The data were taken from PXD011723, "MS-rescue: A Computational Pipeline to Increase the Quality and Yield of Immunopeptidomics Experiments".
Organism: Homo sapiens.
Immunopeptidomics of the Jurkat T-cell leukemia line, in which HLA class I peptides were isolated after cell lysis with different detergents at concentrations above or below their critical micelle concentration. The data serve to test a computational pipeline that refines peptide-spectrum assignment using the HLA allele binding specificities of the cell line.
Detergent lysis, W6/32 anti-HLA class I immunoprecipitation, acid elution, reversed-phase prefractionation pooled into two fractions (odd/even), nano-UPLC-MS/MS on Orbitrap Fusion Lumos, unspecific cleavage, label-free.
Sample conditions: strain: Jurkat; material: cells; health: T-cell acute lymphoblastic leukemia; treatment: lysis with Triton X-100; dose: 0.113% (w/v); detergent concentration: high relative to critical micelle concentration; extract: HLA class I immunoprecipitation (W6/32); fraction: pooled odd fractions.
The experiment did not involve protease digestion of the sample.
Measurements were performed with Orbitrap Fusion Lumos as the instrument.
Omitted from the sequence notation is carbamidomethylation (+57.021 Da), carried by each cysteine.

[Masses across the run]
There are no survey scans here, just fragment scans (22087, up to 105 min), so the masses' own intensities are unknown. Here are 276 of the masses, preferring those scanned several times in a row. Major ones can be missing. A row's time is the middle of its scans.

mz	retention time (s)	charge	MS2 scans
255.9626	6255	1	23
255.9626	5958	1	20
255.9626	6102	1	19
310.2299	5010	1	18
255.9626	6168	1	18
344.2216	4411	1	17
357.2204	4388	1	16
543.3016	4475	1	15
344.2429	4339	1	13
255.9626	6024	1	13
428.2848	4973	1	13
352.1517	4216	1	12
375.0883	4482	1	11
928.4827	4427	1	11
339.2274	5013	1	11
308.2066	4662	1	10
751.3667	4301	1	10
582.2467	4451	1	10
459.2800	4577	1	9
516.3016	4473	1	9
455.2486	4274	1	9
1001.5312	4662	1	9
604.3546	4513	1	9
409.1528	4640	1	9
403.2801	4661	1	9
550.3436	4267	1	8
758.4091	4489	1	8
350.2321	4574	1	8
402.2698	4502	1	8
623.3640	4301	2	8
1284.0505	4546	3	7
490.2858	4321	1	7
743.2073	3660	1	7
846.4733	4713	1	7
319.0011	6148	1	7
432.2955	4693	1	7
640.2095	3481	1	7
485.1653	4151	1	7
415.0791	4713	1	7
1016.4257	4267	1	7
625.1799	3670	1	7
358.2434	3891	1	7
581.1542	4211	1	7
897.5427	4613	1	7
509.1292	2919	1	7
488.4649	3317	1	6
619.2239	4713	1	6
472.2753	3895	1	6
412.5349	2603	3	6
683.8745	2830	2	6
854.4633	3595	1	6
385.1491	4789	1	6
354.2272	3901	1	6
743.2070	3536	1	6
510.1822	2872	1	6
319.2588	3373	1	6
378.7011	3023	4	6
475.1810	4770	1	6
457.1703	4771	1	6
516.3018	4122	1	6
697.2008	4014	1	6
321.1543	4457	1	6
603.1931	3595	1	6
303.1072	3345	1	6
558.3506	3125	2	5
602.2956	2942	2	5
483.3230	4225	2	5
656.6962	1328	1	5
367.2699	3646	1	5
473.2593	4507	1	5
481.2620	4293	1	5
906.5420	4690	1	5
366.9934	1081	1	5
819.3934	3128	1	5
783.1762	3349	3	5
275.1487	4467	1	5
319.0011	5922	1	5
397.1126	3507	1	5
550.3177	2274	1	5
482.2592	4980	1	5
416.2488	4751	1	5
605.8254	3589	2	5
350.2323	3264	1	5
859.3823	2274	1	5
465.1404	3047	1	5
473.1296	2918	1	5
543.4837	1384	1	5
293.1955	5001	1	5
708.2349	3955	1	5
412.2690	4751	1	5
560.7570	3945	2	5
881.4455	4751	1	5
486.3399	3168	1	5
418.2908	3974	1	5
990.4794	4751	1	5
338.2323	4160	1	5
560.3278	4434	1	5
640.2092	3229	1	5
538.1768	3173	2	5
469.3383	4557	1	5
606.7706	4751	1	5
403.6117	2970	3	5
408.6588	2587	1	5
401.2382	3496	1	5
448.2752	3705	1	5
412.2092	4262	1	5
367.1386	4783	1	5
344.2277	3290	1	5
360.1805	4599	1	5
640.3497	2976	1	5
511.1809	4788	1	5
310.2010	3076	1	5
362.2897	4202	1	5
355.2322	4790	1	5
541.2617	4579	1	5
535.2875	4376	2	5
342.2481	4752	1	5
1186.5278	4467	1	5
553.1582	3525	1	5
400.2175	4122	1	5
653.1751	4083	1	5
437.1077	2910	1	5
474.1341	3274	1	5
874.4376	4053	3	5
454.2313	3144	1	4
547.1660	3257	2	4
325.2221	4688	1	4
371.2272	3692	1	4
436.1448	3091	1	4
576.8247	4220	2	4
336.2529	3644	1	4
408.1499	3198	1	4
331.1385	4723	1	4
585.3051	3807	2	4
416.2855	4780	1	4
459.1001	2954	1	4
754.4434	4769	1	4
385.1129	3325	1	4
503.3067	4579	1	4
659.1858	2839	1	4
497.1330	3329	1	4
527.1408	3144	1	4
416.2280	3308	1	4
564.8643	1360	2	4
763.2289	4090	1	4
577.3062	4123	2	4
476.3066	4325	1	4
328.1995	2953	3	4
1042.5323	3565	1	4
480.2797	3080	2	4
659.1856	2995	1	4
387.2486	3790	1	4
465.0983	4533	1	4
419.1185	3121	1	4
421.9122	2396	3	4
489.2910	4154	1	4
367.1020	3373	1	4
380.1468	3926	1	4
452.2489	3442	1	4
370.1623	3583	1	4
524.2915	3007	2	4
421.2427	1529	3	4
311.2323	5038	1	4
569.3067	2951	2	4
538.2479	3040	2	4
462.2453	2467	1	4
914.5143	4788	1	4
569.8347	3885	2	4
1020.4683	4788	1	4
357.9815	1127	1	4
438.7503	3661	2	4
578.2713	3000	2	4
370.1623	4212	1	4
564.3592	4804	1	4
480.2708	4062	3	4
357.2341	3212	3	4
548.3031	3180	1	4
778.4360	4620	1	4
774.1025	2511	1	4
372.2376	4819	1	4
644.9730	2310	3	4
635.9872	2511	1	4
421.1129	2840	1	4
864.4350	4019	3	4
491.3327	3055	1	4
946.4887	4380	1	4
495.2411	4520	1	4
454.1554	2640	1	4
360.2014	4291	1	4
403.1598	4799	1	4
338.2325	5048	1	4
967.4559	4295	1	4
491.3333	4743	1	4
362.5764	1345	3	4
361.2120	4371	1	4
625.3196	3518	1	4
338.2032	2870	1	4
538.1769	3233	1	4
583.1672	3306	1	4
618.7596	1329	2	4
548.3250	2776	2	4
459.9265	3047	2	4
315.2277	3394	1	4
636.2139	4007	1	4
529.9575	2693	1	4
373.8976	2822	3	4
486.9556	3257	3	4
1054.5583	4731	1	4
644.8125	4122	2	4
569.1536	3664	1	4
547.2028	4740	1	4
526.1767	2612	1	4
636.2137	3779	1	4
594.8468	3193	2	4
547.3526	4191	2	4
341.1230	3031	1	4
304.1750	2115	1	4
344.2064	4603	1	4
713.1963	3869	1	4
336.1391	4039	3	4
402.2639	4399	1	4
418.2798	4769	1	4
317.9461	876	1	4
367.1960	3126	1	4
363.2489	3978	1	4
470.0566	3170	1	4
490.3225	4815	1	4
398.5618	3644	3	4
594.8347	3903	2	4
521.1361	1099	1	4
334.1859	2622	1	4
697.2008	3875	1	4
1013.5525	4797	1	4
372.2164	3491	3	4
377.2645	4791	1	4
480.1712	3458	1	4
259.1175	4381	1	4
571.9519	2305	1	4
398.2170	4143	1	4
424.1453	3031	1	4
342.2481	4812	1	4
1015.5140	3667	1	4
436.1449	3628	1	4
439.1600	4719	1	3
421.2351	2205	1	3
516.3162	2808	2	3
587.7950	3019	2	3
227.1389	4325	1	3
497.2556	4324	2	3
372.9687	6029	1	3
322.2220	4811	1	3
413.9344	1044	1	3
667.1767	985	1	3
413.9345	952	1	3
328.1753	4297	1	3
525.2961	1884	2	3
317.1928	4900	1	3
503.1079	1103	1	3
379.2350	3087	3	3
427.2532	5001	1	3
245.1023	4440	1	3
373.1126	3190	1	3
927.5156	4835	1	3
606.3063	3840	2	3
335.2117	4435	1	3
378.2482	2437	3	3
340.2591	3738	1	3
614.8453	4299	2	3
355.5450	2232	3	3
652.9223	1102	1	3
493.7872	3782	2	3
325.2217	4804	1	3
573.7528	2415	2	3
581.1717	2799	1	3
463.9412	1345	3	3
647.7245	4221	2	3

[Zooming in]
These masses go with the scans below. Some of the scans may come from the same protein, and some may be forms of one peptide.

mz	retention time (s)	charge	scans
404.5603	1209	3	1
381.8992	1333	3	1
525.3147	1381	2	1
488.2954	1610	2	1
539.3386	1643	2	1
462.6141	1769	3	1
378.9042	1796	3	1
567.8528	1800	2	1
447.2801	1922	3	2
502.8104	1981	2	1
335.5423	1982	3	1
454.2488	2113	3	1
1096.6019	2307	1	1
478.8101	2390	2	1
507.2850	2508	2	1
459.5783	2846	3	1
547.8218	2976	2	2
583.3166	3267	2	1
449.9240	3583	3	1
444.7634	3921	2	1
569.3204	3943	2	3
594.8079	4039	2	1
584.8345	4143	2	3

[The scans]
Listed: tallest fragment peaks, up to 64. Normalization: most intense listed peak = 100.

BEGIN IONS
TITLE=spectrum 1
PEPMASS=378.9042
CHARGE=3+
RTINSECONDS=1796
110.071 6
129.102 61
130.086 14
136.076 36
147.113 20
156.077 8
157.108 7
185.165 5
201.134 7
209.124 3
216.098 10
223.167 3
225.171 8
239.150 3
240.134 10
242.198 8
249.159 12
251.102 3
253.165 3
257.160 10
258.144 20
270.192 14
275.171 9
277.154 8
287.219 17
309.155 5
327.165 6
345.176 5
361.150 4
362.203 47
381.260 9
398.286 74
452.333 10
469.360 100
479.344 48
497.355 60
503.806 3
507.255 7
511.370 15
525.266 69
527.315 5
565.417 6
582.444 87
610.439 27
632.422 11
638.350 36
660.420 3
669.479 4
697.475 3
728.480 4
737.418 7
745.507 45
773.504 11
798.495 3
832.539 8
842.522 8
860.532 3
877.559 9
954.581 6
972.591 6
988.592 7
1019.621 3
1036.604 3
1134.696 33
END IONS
Marked peaks: 469.36: a4+ | 582.44: a5+ | 398.29: b3+ | 525.27: y4+ | 129.10: y1-H2O+ | 497.36: b4+ | 479.34: b4-H2O+ | 362.20: y3+ | 745.51: a6+ | 136.08: Imm-Y | 638.35: y5+ | 1134.70: precursor+ | 610.44: b5+ | 147.11: y1+ | 258.14: y2-NH3+ | 270.19: b2+ | 130.09: y1-NH3+ | 249.16: internal-LY-CO | 773.50: b6+ | 257.16: y2-H2O+ | 216.10: internal-SQ | 381.26: b3-NH3+ | 275.17: y2+ | 277.15: internal-LY | 842.52: b7-H2O+ | 832.54: a7+ | 242.20: a2+ | 988.59: b8+ | 507.26: y4-H2O+ | 737.42: y6+ | 345.18: y3-NH3+ | 253.17: b2-NH3+ | 251.10: internal-YS | 860.53: b7+
Proposed peptides:
1. RLKVLYSQK (prob. 99%)
Source protein: Cell division cycle protein 20 homolog (CDC20, Q12834)

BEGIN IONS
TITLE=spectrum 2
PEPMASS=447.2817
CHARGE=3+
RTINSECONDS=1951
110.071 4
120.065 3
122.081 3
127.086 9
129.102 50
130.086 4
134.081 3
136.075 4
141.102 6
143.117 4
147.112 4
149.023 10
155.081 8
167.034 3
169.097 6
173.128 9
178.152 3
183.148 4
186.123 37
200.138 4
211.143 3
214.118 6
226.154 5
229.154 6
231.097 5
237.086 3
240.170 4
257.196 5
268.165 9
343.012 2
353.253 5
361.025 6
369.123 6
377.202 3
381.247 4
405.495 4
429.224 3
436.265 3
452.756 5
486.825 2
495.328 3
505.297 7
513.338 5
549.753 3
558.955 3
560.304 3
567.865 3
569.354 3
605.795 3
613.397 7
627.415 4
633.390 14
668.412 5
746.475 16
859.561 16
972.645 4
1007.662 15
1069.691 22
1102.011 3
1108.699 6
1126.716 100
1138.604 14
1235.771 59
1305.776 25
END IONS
Marked peaks: 1126.72: y10+ | 186.12: a2+ | 1069.69: y9+ | 859.56: y7+ | 746.48: y6+ | 633.39: y5+ | 268.17: internal-GPL | 127.09: internal-GP-CO | 155.08: internal-GP | 505.30: y4+ | 613.40: y11++ | 214.12: b2+ | 1108.70: y10-H2O+ | 257.20: internal-KK | 231.10: y2-H2O+ | 381.25: internal-GPLI | 972.65: y8+ | 183.15: internal-PL-CO | 377.20: y3+ | 211.14: internal-PL | 120.07: y1+ | 486.83: y8++
Proposed peptides:
1. NVGPLIIKKKET (prob. 99%)
Source protein: CDGSH iron-sulfur domain-containing protein 1 (CISD1, Q9NZ45)

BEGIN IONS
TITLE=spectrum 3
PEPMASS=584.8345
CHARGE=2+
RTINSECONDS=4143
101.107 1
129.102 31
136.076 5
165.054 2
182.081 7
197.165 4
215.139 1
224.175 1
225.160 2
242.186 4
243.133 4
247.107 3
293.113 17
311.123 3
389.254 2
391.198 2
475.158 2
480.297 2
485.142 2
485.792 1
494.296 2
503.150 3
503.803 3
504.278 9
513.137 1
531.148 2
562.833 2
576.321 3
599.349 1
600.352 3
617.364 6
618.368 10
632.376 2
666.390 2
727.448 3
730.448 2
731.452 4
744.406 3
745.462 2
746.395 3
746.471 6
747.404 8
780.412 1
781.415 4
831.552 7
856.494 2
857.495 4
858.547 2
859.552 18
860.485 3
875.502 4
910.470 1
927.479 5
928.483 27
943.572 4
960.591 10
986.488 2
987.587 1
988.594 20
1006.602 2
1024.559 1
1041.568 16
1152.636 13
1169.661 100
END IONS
Marked peaks: 293.11: y2-H2O+ | 504.28: b4+ | 182.08: y1+ | 927.48: y7+ | 136.08: Imm-Y | 242.19: b2+ | 727.45: b6-H2O+ | 311.12: y2+ | 576.32: precursor-NH3++ | 632.38: b5+ | 745.46: b6+ | 225.16: b2-NH3+ | 858.55: b7+ | 389.25: b3+ | 494.30: b8++ | 101.11: a1+ | 224.18: b2-H2O+ | 987.59: b8+ | 780.41: y6+
Proposed peptides:
1. KLFDKLLEY (prob. 99%)
Source protein: Apoptosis inhibitor 5 (API5, Q9BZZ5)

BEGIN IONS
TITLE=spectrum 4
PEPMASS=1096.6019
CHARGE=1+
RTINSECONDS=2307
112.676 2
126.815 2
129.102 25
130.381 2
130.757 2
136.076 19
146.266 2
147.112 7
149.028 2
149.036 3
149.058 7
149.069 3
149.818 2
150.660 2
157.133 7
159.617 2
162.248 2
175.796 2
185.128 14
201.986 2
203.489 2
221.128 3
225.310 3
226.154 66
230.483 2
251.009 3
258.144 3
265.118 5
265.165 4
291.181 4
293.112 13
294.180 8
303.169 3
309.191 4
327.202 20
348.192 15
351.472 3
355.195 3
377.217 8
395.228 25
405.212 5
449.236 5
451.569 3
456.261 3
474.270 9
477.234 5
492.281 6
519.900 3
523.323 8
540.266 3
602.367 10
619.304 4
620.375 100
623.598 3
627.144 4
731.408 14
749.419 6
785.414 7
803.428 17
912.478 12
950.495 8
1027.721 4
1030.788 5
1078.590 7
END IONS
Marked peaks: 620.38: y5+ | 226.15: internal-PK | 395.23: y3+ | 129.10: y1-H2O+ | 327.20: internal-PKT | 136.08: Imm-Y | 803.43: b7+ | 348.19: b3+ | 731.41: y6-H2O+ | 185.13: b2+ | 293.11: internal-YE | 912.48: y7+ | 602.37: y5-H2O+ | 474.27: internal-PKTF | 523.32: y4+ | 377.22: y3-H2O+ | 950.50: b8+ | 294.18: y2+ | 785.41: b7-H2O+ | 1078.59: precursor-H2O+ | 157.13: a2+ | 147.11: y1+ | 749.42: y6+ | 449.24: a4+ | 265.12: internal-YE-CO | 477.23: b4+ | 309.19: internal-PKT-H2O | 355.20: internal-EPK
Proposed peptides:
1. AIYEPKTFK (prob. 99%)
Source protein: Large ribosomal subunit protein bL20m (MRPL20, Q9BYC9)

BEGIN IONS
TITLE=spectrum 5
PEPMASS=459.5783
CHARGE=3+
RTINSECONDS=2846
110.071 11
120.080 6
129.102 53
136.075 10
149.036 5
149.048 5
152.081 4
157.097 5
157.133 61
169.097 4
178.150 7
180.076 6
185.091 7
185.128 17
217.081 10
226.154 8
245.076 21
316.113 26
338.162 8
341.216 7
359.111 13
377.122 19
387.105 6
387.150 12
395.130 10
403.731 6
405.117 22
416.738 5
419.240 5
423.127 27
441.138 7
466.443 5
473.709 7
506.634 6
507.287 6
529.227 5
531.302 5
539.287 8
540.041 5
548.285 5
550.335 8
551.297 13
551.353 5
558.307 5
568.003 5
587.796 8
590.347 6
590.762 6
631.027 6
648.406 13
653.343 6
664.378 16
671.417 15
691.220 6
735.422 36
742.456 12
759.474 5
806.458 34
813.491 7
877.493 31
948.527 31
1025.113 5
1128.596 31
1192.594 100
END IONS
Marked peaks: 1192.59: y11+ | 157.13: a2+ | 129.10: y1-H2O+ | 735.42: y6+ | 806.46: y7+ | 877.49: y8+ | 1128.60: y11-CH4SO+ | 948.53: y9+ | 316.11: internal-DEA | 245.08: internal-DE | 185.13: b2+ | 664.38: y5+ | 671.42: y6-CH4SO+ | 551.30: y4+ | 742.46: y7-CH4SO+ | 387.15: internal-DEAA | 217.08: internal-DE-CO | 539.29: y10++ | 587.80: y11-H2O++ | 813.49: y8-CH4SO+ | 403.73: y7++ | 653.34: y12++ | 507.29: y10-CH4SO++
Proposed peptides:
1. ALDEAAAALTRM(+15.99)K (prob. 99%)
Source protein: Ankyrin repeat and KH domain-containing protein 1 (ANKHD1, Q8IWZ3)

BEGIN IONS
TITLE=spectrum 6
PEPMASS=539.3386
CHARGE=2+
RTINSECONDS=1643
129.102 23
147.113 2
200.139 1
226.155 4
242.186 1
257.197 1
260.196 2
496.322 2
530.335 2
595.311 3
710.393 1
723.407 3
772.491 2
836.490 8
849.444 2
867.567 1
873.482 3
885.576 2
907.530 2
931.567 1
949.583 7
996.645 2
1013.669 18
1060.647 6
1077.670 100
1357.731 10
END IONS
Marked peaks: 1077.67: precursor+ | 129.10: y1-H2O+ | 836.49: y7+ | 949.58: y8+ | 723.41: y6+ | 595.31: y5+ | 772.49: y7-CH4SO+ | 530.34: precursor-H2O++ | 147.11: y1+ | 260.20: y2+ | 885.58: y8-CH4SO+ | 242.19: b2+ | 867.57: b8-CH4SO+ | 931.57: b8+
Proposed peptides:
1. KLLKTSM(+15.99)LK (prob. 90%)
Source protein: Dynamin-like GTPase OPA1, mitochondrial (OPA1, O60313)

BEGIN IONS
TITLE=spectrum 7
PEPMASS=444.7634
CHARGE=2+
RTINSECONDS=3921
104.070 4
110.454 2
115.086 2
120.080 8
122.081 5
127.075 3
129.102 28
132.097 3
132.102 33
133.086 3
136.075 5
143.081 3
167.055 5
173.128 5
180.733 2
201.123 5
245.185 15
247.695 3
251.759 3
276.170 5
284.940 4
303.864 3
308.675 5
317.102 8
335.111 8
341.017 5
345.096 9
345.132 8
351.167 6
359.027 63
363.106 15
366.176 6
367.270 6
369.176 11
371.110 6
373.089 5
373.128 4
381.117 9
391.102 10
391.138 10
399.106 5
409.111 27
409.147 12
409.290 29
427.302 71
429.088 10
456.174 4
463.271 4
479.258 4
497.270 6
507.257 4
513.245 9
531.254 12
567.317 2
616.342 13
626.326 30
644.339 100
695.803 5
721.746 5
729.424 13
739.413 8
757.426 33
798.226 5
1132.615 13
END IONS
Marked peaks: none made
Proposed peptides: none found

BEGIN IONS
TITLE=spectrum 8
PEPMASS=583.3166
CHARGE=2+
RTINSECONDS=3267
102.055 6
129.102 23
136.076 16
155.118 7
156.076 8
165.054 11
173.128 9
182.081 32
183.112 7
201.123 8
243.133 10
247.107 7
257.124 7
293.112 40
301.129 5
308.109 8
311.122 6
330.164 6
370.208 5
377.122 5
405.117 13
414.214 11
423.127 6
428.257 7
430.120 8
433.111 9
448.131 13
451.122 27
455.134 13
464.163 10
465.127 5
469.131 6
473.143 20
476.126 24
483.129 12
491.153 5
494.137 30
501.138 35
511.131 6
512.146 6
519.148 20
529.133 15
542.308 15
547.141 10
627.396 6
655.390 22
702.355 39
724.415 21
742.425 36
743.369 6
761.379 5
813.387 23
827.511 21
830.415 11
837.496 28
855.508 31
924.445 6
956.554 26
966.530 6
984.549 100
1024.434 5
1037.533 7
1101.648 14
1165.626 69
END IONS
Marked peaks: 984.55: b8+ | 1165.63: precursor+ | 293.11: y2-H2O+ | 742.43: b6+ | 182.08: y1+ | 855.51: b7+ | 837.50: b7-H2O+ | 956.55: a8+ | 655.39: b5+ | 724.42: b6-H2O+ | 827.51: a7+ | 136.08: Imm-Y | 542.31: b4+ | 414.21: internal-IYH | 1037.53: y8+ | 428.26: b7++ | 330.16: internal-SLE | 311.12: y2+ | 627.40: a5+ | 743.37: y6-H2O+ | 924.45: y7+ | 102.06: Imm-E | 966.53: b8-H2O+ | 761.38: y6+
Proposed peptides:
1. KIYHISLEY (prob. 99%)
Source protein: mRNA (2'-O-methyladenosine-N(6)-)-methyltransferase (PCIF1, Q9H4Z3)

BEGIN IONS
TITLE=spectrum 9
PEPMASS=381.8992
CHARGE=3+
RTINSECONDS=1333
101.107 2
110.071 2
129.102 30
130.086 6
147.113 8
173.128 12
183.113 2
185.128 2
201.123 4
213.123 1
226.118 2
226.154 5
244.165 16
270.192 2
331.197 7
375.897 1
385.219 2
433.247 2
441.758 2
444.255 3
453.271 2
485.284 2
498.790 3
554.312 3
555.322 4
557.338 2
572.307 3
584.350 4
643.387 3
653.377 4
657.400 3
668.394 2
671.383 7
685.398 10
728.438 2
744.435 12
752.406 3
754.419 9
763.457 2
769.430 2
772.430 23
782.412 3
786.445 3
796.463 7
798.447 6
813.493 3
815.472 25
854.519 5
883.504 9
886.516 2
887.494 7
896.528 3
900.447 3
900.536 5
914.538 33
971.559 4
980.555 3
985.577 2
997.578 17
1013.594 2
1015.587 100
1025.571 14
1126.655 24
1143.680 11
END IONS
Marked peaks: 1015.59: y9+ | 914.54: y8+ | 129.10: y1-H2O+ | 815.47: y7+ | 997.58: b9+ | 244.17: y2+ | 173.13: internal-TV-CO | 1143.68: precursor+ | 883.50: b8-NH3+ | 147.11: y1+ | 796.46: b7-NH3+ | 331.20: y3+ | 798.45: y7-NH3+ | 130.09: y1-NH3+ | 226.15: y2-H2O+ | 555.32: b5-NH3+ | 201.12: internal-TV | 896.53: y8-H2O+ | 444.26: internal-TVSR | 813.49: b7+ | 980.56: b9-NH3+ | 728.44: y6+ | 101.11: a1+ | 485.28: internal-SRIQ | 183.11: internal-TV-H2O | 270.19: internal-RI | 441.76: b8-H2O++ | 213.12: b2-NH3+ | 375.90: precursor-H2O+++
Proposed peptides:
1. KTVSRIQSPK (prob. 99%)
Source protein: Nuclear envelope integral membrane protein 1 (NEMP1, O14524)

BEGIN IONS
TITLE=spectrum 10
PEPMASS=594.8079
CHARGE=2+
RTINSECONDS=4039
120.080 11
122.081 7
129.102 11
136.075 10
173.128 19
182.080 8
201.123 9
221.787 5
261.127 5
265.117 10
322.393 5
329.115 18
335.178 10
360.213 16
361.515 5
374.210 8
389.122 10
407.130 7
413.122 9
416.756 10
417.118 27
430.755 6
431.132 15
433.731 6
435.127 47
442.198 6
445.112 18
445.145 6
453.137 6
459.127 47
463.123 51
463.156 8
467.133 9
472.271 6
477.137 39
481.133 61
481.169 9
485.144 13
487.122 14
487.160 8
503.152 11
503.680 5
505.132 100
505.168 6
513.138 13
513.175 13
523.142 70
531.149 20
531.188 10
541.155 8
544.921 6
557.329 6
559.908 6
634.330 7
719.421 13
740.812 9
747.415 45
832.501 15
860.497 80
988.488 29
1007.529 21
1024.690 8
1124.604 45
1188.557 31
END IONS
Marked peaks: 860.50: b7+ | 747.42: b6+ | 988.49: y7+ | 1007.53: b8+ | 173.13: a2+ | 329.12: y2+ | 832.50: a7+ | 719.42: a6+ | 136.08: Imm-Y | 265.12: y2-CH4SO+ | 201.12: b2+ | 374.21: b6++ | 182.08: y1+ | 634.33: b5+ | 442.20: y3+ | 430.76: b7++
Proposed peptides:
1. SLYRNILM(+15.99)Y (prob. 99%)
Source protein: ATPase family AAA domain-containing protein 3A (ATAD3A, Q9NVI7)

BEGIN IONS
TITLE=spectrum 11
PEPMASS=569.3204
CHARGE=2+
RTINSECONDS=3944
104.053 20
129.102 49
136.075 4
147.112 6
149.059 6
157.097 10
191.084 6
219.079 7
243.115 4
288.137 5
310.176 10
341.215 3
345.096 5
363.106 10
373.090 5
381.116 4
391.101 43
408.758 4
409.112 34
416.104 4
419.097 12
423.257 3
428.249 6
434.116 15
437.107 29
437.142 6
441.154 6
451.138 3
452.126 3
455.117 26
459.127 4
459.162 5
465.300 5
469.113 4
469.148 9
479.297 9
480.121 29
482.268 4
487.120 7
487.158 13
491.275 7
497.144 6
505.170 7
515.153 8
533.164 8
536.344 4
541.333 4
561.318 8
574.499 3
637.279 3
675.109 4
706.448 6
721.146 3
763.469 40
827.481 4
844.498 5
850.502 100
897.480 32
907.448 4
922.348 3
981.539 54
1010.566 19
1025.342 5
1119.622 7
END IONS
Marked peaks: 850.50: y8+ | 981.54: y9+ | 129.10: a2+ | 763.47: y7+ | 104.05: Imm-M | 157.10: b2+ | 310.18: y2+ | 491.28: y9++ | 219.08: internal-MS | 147.11: y1+ | 706.45: y6+ | 191.08: internal-MS-CO | 288.14: b3+ | 536.34: y4+ | 136.08: Imm-Y | 482.27: y9-H2O++ | 423.26: y3+ | 341.22: internal-GGIL
Proposed peptides:
1. GVMSGGILIYK (prob. 99%)
Source protein: Tyrosine-protein phosphatase non-receptor type 4 (PTPN4, P29074)

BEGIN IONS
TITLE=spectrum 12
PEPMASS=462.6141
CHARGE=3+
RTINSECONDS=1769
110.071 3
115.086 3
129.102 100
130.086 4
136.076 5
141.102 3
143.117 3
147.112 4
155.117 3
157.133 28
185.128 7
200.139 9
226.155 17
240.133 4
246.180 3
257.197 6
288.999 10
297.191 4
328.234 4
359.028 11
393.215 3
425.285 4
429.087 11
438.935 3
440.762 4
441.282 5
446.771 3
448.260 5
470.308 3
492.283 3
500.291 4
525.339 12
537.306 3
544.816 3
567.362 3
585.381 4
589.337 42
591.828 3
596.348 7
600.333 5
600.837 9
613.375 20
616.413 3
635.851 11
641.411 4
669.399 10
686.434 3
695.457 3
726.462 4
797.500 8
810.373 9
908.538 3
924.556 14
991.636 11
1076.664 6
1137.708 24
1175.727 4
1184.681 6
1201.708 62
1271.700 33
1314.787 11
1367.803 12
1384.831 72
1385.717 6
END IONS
Marked peaks: 129.10: y1-H2O+ | 1201.71: y10+ | 589.34: y5+ | 157.13: a2+ | 1137.71: y10-CH4SO+ | 525.34: y5-CH4SO+ | 1314.79: y11+ | 669.40: b6+ | 797.50: b7+ | 185.13: b2+ | 1184.68: y10-NH3+ | 441.28: precursor-CH4SO+++ | 1175.73: b11-CH4SO+ | 147.11: y1+ | 641.41: a6+ | 500.29: internal-RSQK | 130.09: y1-NH3+ | 246.18: y2+ | 393.22: y3+ | 492.28: y4+ | 438.94: y11+++ | 544.82: y9++ | 470.31: internal-ILRS
Proposed peptides:
1. AILRSQKPVM(+15.99)VK (prob. 99%)
Source protein: Large ribosomal subunit protein eL28 (RPL28, P46779)

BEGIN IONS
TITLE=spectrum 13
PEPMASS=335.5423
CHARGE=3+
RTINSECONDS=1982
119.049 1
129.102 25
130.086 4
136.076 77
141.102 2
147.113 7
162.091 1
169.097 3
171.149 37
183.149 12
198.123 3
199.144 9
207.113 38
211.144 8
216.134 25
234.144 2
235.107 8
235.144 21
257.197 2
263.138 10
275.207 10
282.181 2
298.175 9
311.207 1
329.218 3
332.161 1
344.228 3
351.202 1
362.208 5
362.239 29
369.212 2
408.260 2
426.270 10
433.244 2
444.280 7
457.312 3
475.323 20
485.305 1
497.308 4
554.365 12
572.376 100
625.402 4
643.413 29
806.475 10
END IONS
Marked peaks: 572.38: y5+ | 136.08: Imm-Y | 207.11: internal-YA-CO | 171.15: a2+ | 643.41: y6+ | 362.24: y3+ | 129.10: y1-H2O+ | 216.13: internal-SK | 235.14: internal-VY-CO | 475.32: y4+ | 183.15: internal-PL-CO | 554.37: y5-H2O+ | 263.14: internal-VY | 806.48: y7+ | 275.21: y2+ | 426.27: internal-PLSK | 199.14: b2+ | 298.18: internal-PLS | 235.11: internal-YA | 211.14: internal-PL | 147.11: y1+ | 362.21: b3+ | 625.40: y6-H2O+ | 130.09: y1-NH3+ | 198.12: internal-SK-H2O | 344.23: y3-H2O+ | 169.10: internal-AP | 457.31: y4-H2O+ | 329.22: internal-LSK | 369.21: internal-APLS | 433.24: b4+ | 141.10: internal-AP-CO | 257.20: y2-H2O+ | 282.18: internal-APL | 311.21: internal-LSK-H2O | 332.16: internal-YAP
Proposed peptides:
1. VVYAPLSKK (prob. 99%)
Source protein: Lymphoid-specific helicase (HELLS, Q9NRZ9)

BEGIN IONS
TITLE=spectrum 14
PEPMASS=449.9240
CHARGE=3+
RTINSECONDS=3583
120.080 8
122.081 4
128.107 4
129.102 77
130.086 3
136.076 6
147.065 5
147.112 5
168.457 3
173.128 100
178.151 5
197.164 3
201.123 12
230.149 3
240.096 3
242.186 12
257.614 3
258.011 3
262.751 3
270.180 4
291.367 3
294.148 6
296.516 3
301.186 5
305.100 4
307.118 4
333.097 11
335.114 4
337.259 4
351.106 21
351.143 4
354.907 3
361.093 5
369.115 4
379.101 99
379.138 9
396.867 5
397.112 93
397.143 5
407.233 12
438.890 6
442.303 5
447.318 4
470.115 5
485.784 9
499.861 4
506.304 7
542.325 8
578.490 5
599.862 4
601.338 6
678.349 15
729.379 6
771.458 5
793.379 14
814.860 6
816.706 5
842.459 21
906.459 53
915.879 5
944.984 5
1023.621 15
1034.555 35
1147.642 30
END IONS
Marked peaks: 173.13: a2+ | 129.10: y1-H2O+ | 906.46: y8+ | 1034.56: y9+ | 1147.64: y10+ | 842.46: b8+ | 678.35: y6+ | 793.38: y7+ | 201.12: b2+ | 407.23: y3+ | 506.30: y4+ | 729.38: y7-CH4SO+ | 294.15: y2+ | 147.11: y1+ | 442.30: b4+ | 130.09: y1-NH3+ | 230.15: y2-CH4SO+
Proposed peptides:
1. SILKLDGDVLM(+15.99)K (prob. 99%)
Source protein: Protein LLP homolog (LLPH, Q9BRT6)

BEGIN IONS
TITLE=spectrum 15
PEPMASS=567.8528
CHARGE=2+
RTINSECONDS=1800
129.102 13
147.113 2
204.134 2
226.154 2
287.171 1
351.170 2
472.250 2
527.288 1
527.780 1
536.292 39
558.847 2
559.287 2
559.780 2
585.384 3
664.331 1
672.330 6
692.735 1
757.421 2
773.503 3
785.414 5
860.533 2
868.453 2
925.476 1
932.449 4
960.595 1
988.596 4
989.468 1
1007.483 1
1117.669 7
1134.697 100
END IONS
The same neutral mass as scan 1, in a different charge state and at about the same time. The peaks in common include that scan's b6+, b7+, b8+ and y1+.
Marked peaks: 1134.70: precursor+ | 129.10: y1-H2O+ | 988.60: b8+ | 773.50: b6+ | 558.85: precursor-H2O++ | 147.11: y1+ | 860.53: b7+ | 960.60: y8-H2O+
Proposed peptides:
1. RLKVLYSQK (prob. 90%)
Source protein: Cell division cycle protein 20 homolog (CDC20, Q12834)

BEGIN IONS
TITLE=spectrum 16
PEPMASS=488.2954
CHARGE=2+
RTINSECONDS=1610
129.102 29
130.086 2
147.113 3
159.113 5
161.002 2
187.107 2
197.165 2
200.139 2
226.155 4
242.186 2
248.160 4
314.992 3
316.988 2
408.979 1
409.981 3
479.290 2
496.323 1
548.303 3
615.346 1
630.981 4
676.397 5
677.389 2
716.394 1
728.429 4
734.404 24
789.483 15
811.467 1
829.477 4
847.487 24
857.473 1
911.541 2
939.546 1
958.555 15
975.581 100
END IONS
Marked peaks: 975.58: precursor+ | 129.10: y1-H2O+ | 847.49: y8+ | 734.40: y7+ | 829.48: b8+ | 248.16: y2+ | 728.43: b7+ | 147.11: y1+ | 479.29: precursor-H2O++ | 242.19: b2+ | 130.09: y1-NH3+ | 677.39: y6+ | 811.47: b8-H2O+ | 716.39: y7-H2O+ | 615.35: b6+
Proposed peptides:
1. KLGSQTLTK (prob. 99%)
Source protein: GTPase IMAP family member 2 (GIMAP2, Q9UG22)

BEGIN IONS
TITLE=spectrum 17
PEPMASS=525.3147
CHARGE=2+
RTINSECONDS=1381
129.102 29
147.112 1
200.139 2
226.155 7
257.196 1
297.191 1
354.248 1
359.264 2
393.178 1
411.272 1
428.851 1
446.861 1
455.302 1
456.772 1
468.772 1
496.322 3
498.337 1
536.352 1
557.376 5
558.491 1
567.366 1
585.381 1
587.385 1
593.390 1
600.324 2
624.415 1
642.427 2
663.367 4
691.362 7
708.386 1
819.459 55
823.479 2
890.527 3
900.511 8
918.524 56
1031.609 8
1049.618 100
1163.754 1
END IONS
Marked peaks: 1049.62: precursor+ | 918.52: b8+ | 819.46: b7+ | 900.51: b8-H2O+ | 691.36: b6+ | 663.37: a6+ | 496.32: y4+ | 890.53: a8+ | 359.26: y3+
Proposed peptides:
1. APRQTHKVI (prob. 90%)
Source protein: Guanidinoacetate N-methyltransferase (GAMT, Q14353)

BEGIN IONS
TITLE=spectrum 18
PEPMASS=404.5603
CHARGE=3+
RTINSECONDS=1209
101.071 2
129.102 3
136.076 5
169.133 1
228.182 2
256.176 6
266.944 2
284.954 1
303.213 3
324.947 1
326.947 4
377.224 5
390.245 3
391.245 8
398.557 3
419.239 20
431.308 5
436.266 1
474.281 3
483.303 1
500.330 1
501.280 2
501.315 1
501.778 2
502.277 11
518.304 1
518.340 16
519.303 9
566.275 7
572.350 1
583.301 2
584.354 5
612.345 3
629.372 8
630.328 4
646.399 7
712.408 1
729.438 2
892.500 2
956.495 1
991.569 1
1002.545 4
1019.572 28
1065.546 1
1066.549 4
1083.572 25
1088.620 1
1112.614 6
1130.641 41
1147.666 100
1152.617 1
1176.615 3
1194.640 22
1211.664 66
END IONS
Marked peaks: 1211.66: precursor+ | 419.24: b3+ | 518.34: y4+ | 502.28: b4-CH4SO+ | 391.25: a3+ | 629.37: y5-NH3+ | 566.28: b4+ | 646.40: y5+ | 256.18: b2+ | 136.08: Imm-Y | 431.31: y3+ | 398.56: precursor-H2O+++ | 129.10: y1-H2O+ | 303.21: y2+ | 228.18: a2+ | 892.50: y7-CH4SO+ | 101.07: Imm-Q | 729.44: y6-CH4SO+ | 500.33: y4-H2O+ | 991.57: y8-CH4SO+ | 501.32: y4-NH3+ | 956.50: y7+
Proposed peptides:
1. RVYM(+15.99)QSKRK (prob. 99%)
Source protein: Anaphase-promoting complex subunit 2 (ANAPC2, Q9UJX6)

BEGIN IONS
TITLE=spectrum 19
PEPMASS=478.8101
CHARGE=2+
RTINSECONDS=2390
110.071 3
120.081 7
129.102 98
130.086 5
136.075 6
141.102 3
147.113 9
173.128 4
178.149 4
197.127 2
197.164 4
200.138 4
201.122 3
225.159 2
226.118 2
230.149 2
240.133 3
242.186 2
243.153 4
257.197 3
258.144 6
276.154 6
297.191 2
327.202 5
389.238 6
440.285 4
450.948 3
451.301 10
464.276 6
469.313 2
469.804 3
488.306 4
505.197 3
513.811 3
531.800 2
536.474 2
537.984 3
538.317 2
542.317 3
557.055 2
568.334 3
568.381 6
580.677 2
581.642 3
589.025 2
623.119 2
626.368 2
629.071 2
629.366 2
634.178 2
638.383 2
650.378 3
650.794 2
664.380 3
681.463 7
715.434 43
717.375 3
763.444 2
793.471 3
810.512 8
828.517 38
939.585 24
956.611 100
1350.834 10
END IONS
Marked peaks: 956.61: precursor+ | 129.10: y1-H2O+ | 715.43: y7+ | 828.52: y8+ | 451.30: b5-H2O+ | 147.11: y1+ | 810.51: b8+ | 681.46: b7+ | 389.24: y3+ | 568.38: b6+ | 276.15: y2+ | 258.14: y2-H2O+ | 327.20: internal-GGLV | 130.09: y1-NH3+ | 488.31: y4+ | 469.80: precursor-H2O++ | 242.19: b2+ | 469.31: b5+ | 225.16: b2-NH3+
Proposed peptides:
1. KLGGLVIEK (prob. 99%)
Source protein: DNA topoisomerase 2-binding protein 1 (TOPBP1, Q92547)

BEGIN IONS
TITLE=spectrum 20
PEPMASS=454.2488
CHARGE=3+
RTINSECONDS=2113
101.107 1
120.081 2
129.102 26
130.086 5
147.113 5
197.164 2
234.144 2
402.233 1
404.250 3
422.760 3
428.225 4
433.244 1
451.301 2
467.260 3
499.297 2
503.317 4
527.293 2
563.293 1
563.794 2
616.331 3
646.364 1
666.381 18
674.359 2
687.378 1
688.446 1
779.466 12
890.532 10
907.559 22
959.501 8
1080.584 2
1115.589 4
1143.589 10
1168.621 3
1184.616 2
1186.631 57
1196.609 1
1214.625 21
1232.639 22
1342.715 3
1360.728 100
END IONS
Marked peaks: 1360.73: precursor+ | 1186.63: y10-H2O+ | 129.10: a2+ | 1214.63: b11+ | 1143.59: b10+ | 959.50: b8+ | 130.09: y1-NH3+ | 147.11: y1+ | 1115.59: a10+ | 428.23: b4+ | 467.26: y8++ | 499.30: a5+ | 527.29: b5+ | 120.08: Imm-F | 674.36: b6+ | 687.38: y6+ | 1196.61: b11-H2O+ | 646.36: a6+ | 563.29: b10-H2O++ | 101.11: Imm-K | 402.23: y4+
Proposed peptides:
1. GVRDVFERPSAK (prob. 99%)
Source protein: Microfibrillar-associated protein 1 (MFAP1, P55081)

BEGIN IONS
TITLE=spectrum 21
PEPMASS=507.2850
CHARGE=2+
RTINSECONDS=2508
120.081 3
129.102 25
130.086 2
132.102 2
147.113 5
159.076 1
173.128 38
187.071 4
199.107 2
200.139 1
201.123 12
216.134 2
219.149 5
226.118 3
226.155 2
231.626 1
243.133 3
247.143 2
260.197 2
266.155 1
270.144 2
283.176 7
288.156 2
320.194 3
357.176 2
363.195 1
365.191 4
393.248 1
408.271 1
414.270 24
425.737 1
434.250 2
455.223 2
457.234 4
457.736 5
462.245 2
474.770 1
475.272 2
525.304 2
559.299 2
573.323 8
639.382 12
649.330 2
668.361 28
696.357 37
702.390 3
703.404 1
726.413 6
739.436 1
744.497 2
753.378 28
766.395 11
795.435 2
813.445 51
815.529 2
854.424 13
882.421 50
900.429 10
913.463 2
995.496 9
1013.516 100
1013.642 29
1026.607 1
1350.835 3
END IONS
Marked peaks: 813.45: y8+ | 173.13: a2+ | 414.27: y4+ | 639.38: y6+ | 201.12: b2+ | 283.18: internal-PGK | 726.41: y7+ | 320.19: y6++ | 270.14: b3-H2O+ | 132.10: y1+ | 357.18: b4-H2O+ | 525.30: y5-NH3+ | 795.44: y8-H2O+ | 260.20: y2+ | 288.16: b3+
Proposed peptides:
1. SISSPQPGKL (prob. 99%)
Source protein: Drebrin-like protein (DBNL, Q9UJU6)

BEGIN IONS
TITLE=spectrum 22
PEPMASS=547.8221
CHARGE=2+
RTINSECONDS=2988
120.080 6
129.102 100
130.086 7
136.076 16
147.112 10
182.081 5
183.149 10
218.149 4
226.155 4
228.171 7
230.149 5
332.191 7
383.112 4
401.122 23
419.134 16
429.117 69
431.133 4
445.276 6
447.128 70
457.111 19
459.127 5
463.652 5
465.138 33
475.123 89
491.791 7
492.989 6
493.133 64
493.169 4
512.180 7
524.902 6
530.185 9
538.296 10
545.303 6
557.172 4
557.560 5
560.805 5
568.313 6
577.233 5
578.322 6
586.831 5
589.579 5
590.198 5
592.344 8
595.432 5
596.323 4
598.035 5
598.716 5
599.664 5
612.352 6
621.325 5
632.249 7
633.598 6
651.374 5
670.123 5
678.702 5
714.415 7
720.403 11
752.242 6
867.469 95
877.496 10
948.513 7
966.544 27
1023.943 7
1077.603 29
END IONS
Marked peaks: 129.10: y1-H2O+ | 867.47: y7+ | 966.54: y8+ | 720.40: y6+ | 147.11: y1+ | 877.50: b7+ | 592.34: y5+ | 130.09: y1-NH3+ | 332.19: y3+ | 228.17: b2+ | 120.08: Imm-F | 445.28: y4+ | 218.15: y2+
Proposed peptides:
1. KVFQFLNAK (prob. 99%)
Source protein: Large ribosomal subunit protein eL24 (RPL24, P83731)

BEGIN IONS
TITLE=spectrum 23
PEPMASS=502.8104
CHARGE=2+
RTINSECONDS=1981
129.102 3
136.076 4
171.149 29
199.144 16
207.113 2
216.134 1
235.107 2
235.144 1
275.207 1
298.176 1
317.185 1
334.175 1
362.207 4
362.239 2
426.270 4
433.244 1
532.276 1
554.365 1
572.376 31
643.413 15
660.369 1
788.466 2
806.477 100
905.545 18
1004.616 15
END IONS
The same neutral mass as scan 13, at another charge and at about the same time. Shared peaks include scan 13's b2+, b3+, b4+, y2+, y3+, y5+, y6+ and y7+.
Marked peaks: 806.48: y7+ | 572.38: y5+ | 171.15: a2+ | 905.55: y8+ | 199.14: b2+ | 643.41: y6+ | 1004.62: precursor+ | 362.21: b3+ | 136.08: Imm-Y | 426.27: internal-PLSK | 129.10: y1-H2O+ | 235.11: internal-YA | 362.24: y3+ | 788.47: y7-H2O+ | 207.11: internal-YA-CO | 554.37: y5-H2O+ | 433.24: b4+ | 275.21: y2+ | 216.13: internal-SK | 298.18: internal-PLS | 334.18: internal-VYA
Proposed peptides:
1. VVYAPLSKK (prob. 99%)
Source protein: Lymphoid-specific helicase (HELLS, Q9NRZ9)

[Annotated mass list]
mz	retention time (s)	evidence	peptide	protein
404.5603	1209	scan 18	RVYM(+15.99)QSKRK	ANAPC2
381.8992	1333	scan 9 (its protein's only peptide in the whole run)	KTVSRIQSPK	NEMP1 (rests on one peptide)
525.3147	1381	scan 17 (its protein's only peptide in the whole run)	APRQTHKVI	GAMT (rests on one peptide)
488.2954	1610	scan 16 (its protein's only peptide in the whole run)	KLGSQTLTK	GIMAP2 (rests on one peptide)
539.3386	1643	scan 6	KLLKTSM(+15.99)LK	OPA1
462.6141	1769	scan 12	AILRSQKPVM(+15.99)VK	RPL28
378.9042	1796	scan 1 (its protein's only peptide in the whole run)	RLKVLYSQK	CDC20 (rests on one peptide)
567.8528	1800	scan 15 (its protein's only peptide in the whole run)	RLKVLYSQK	CDC20 (rests on one peptide)
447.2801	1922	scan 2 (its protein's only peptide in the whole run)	NVGPLIIKKKET	CISD1 (rests on one peptide)
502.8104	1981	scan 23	VVYAPLSKK	HELLS
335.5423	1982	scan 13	VVYAPLSKK	HELLS
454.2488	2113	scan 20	GVRDVFERPSAK	MFAP1
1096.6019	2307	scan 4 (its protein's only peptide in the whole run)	AIYEPKTFK	MRPL20 (rests on one peptide)
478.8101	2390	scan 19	KLGGLVIEK	TOPBP1
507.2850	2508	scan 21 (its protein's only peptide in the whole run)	SISSPQPGKL	DBNL (rests on one peptide)
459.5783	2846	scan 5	ALDEAAAALTRM(+15.99)K	ANKHD1
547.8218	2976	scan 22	KVFQFLNAK	RPL24
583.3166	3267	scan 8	KIYHISLEY	PCIF1
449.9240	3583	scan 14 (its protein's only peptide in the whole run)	SILKLDGDVLM(+15.99)K	LLPH (rests on one peptide)
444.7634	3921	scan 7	unlabelled	-
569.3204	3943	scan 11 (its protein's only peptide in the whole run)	GVMSGGILIYK	PTPN4 (rests on one peptide)
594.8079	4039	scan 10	SLYRNILM(+15.99)Y	ATAD3A
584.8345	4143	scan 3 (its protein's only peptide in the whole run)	KLFDKLLEY	API5 (rests on one peptide)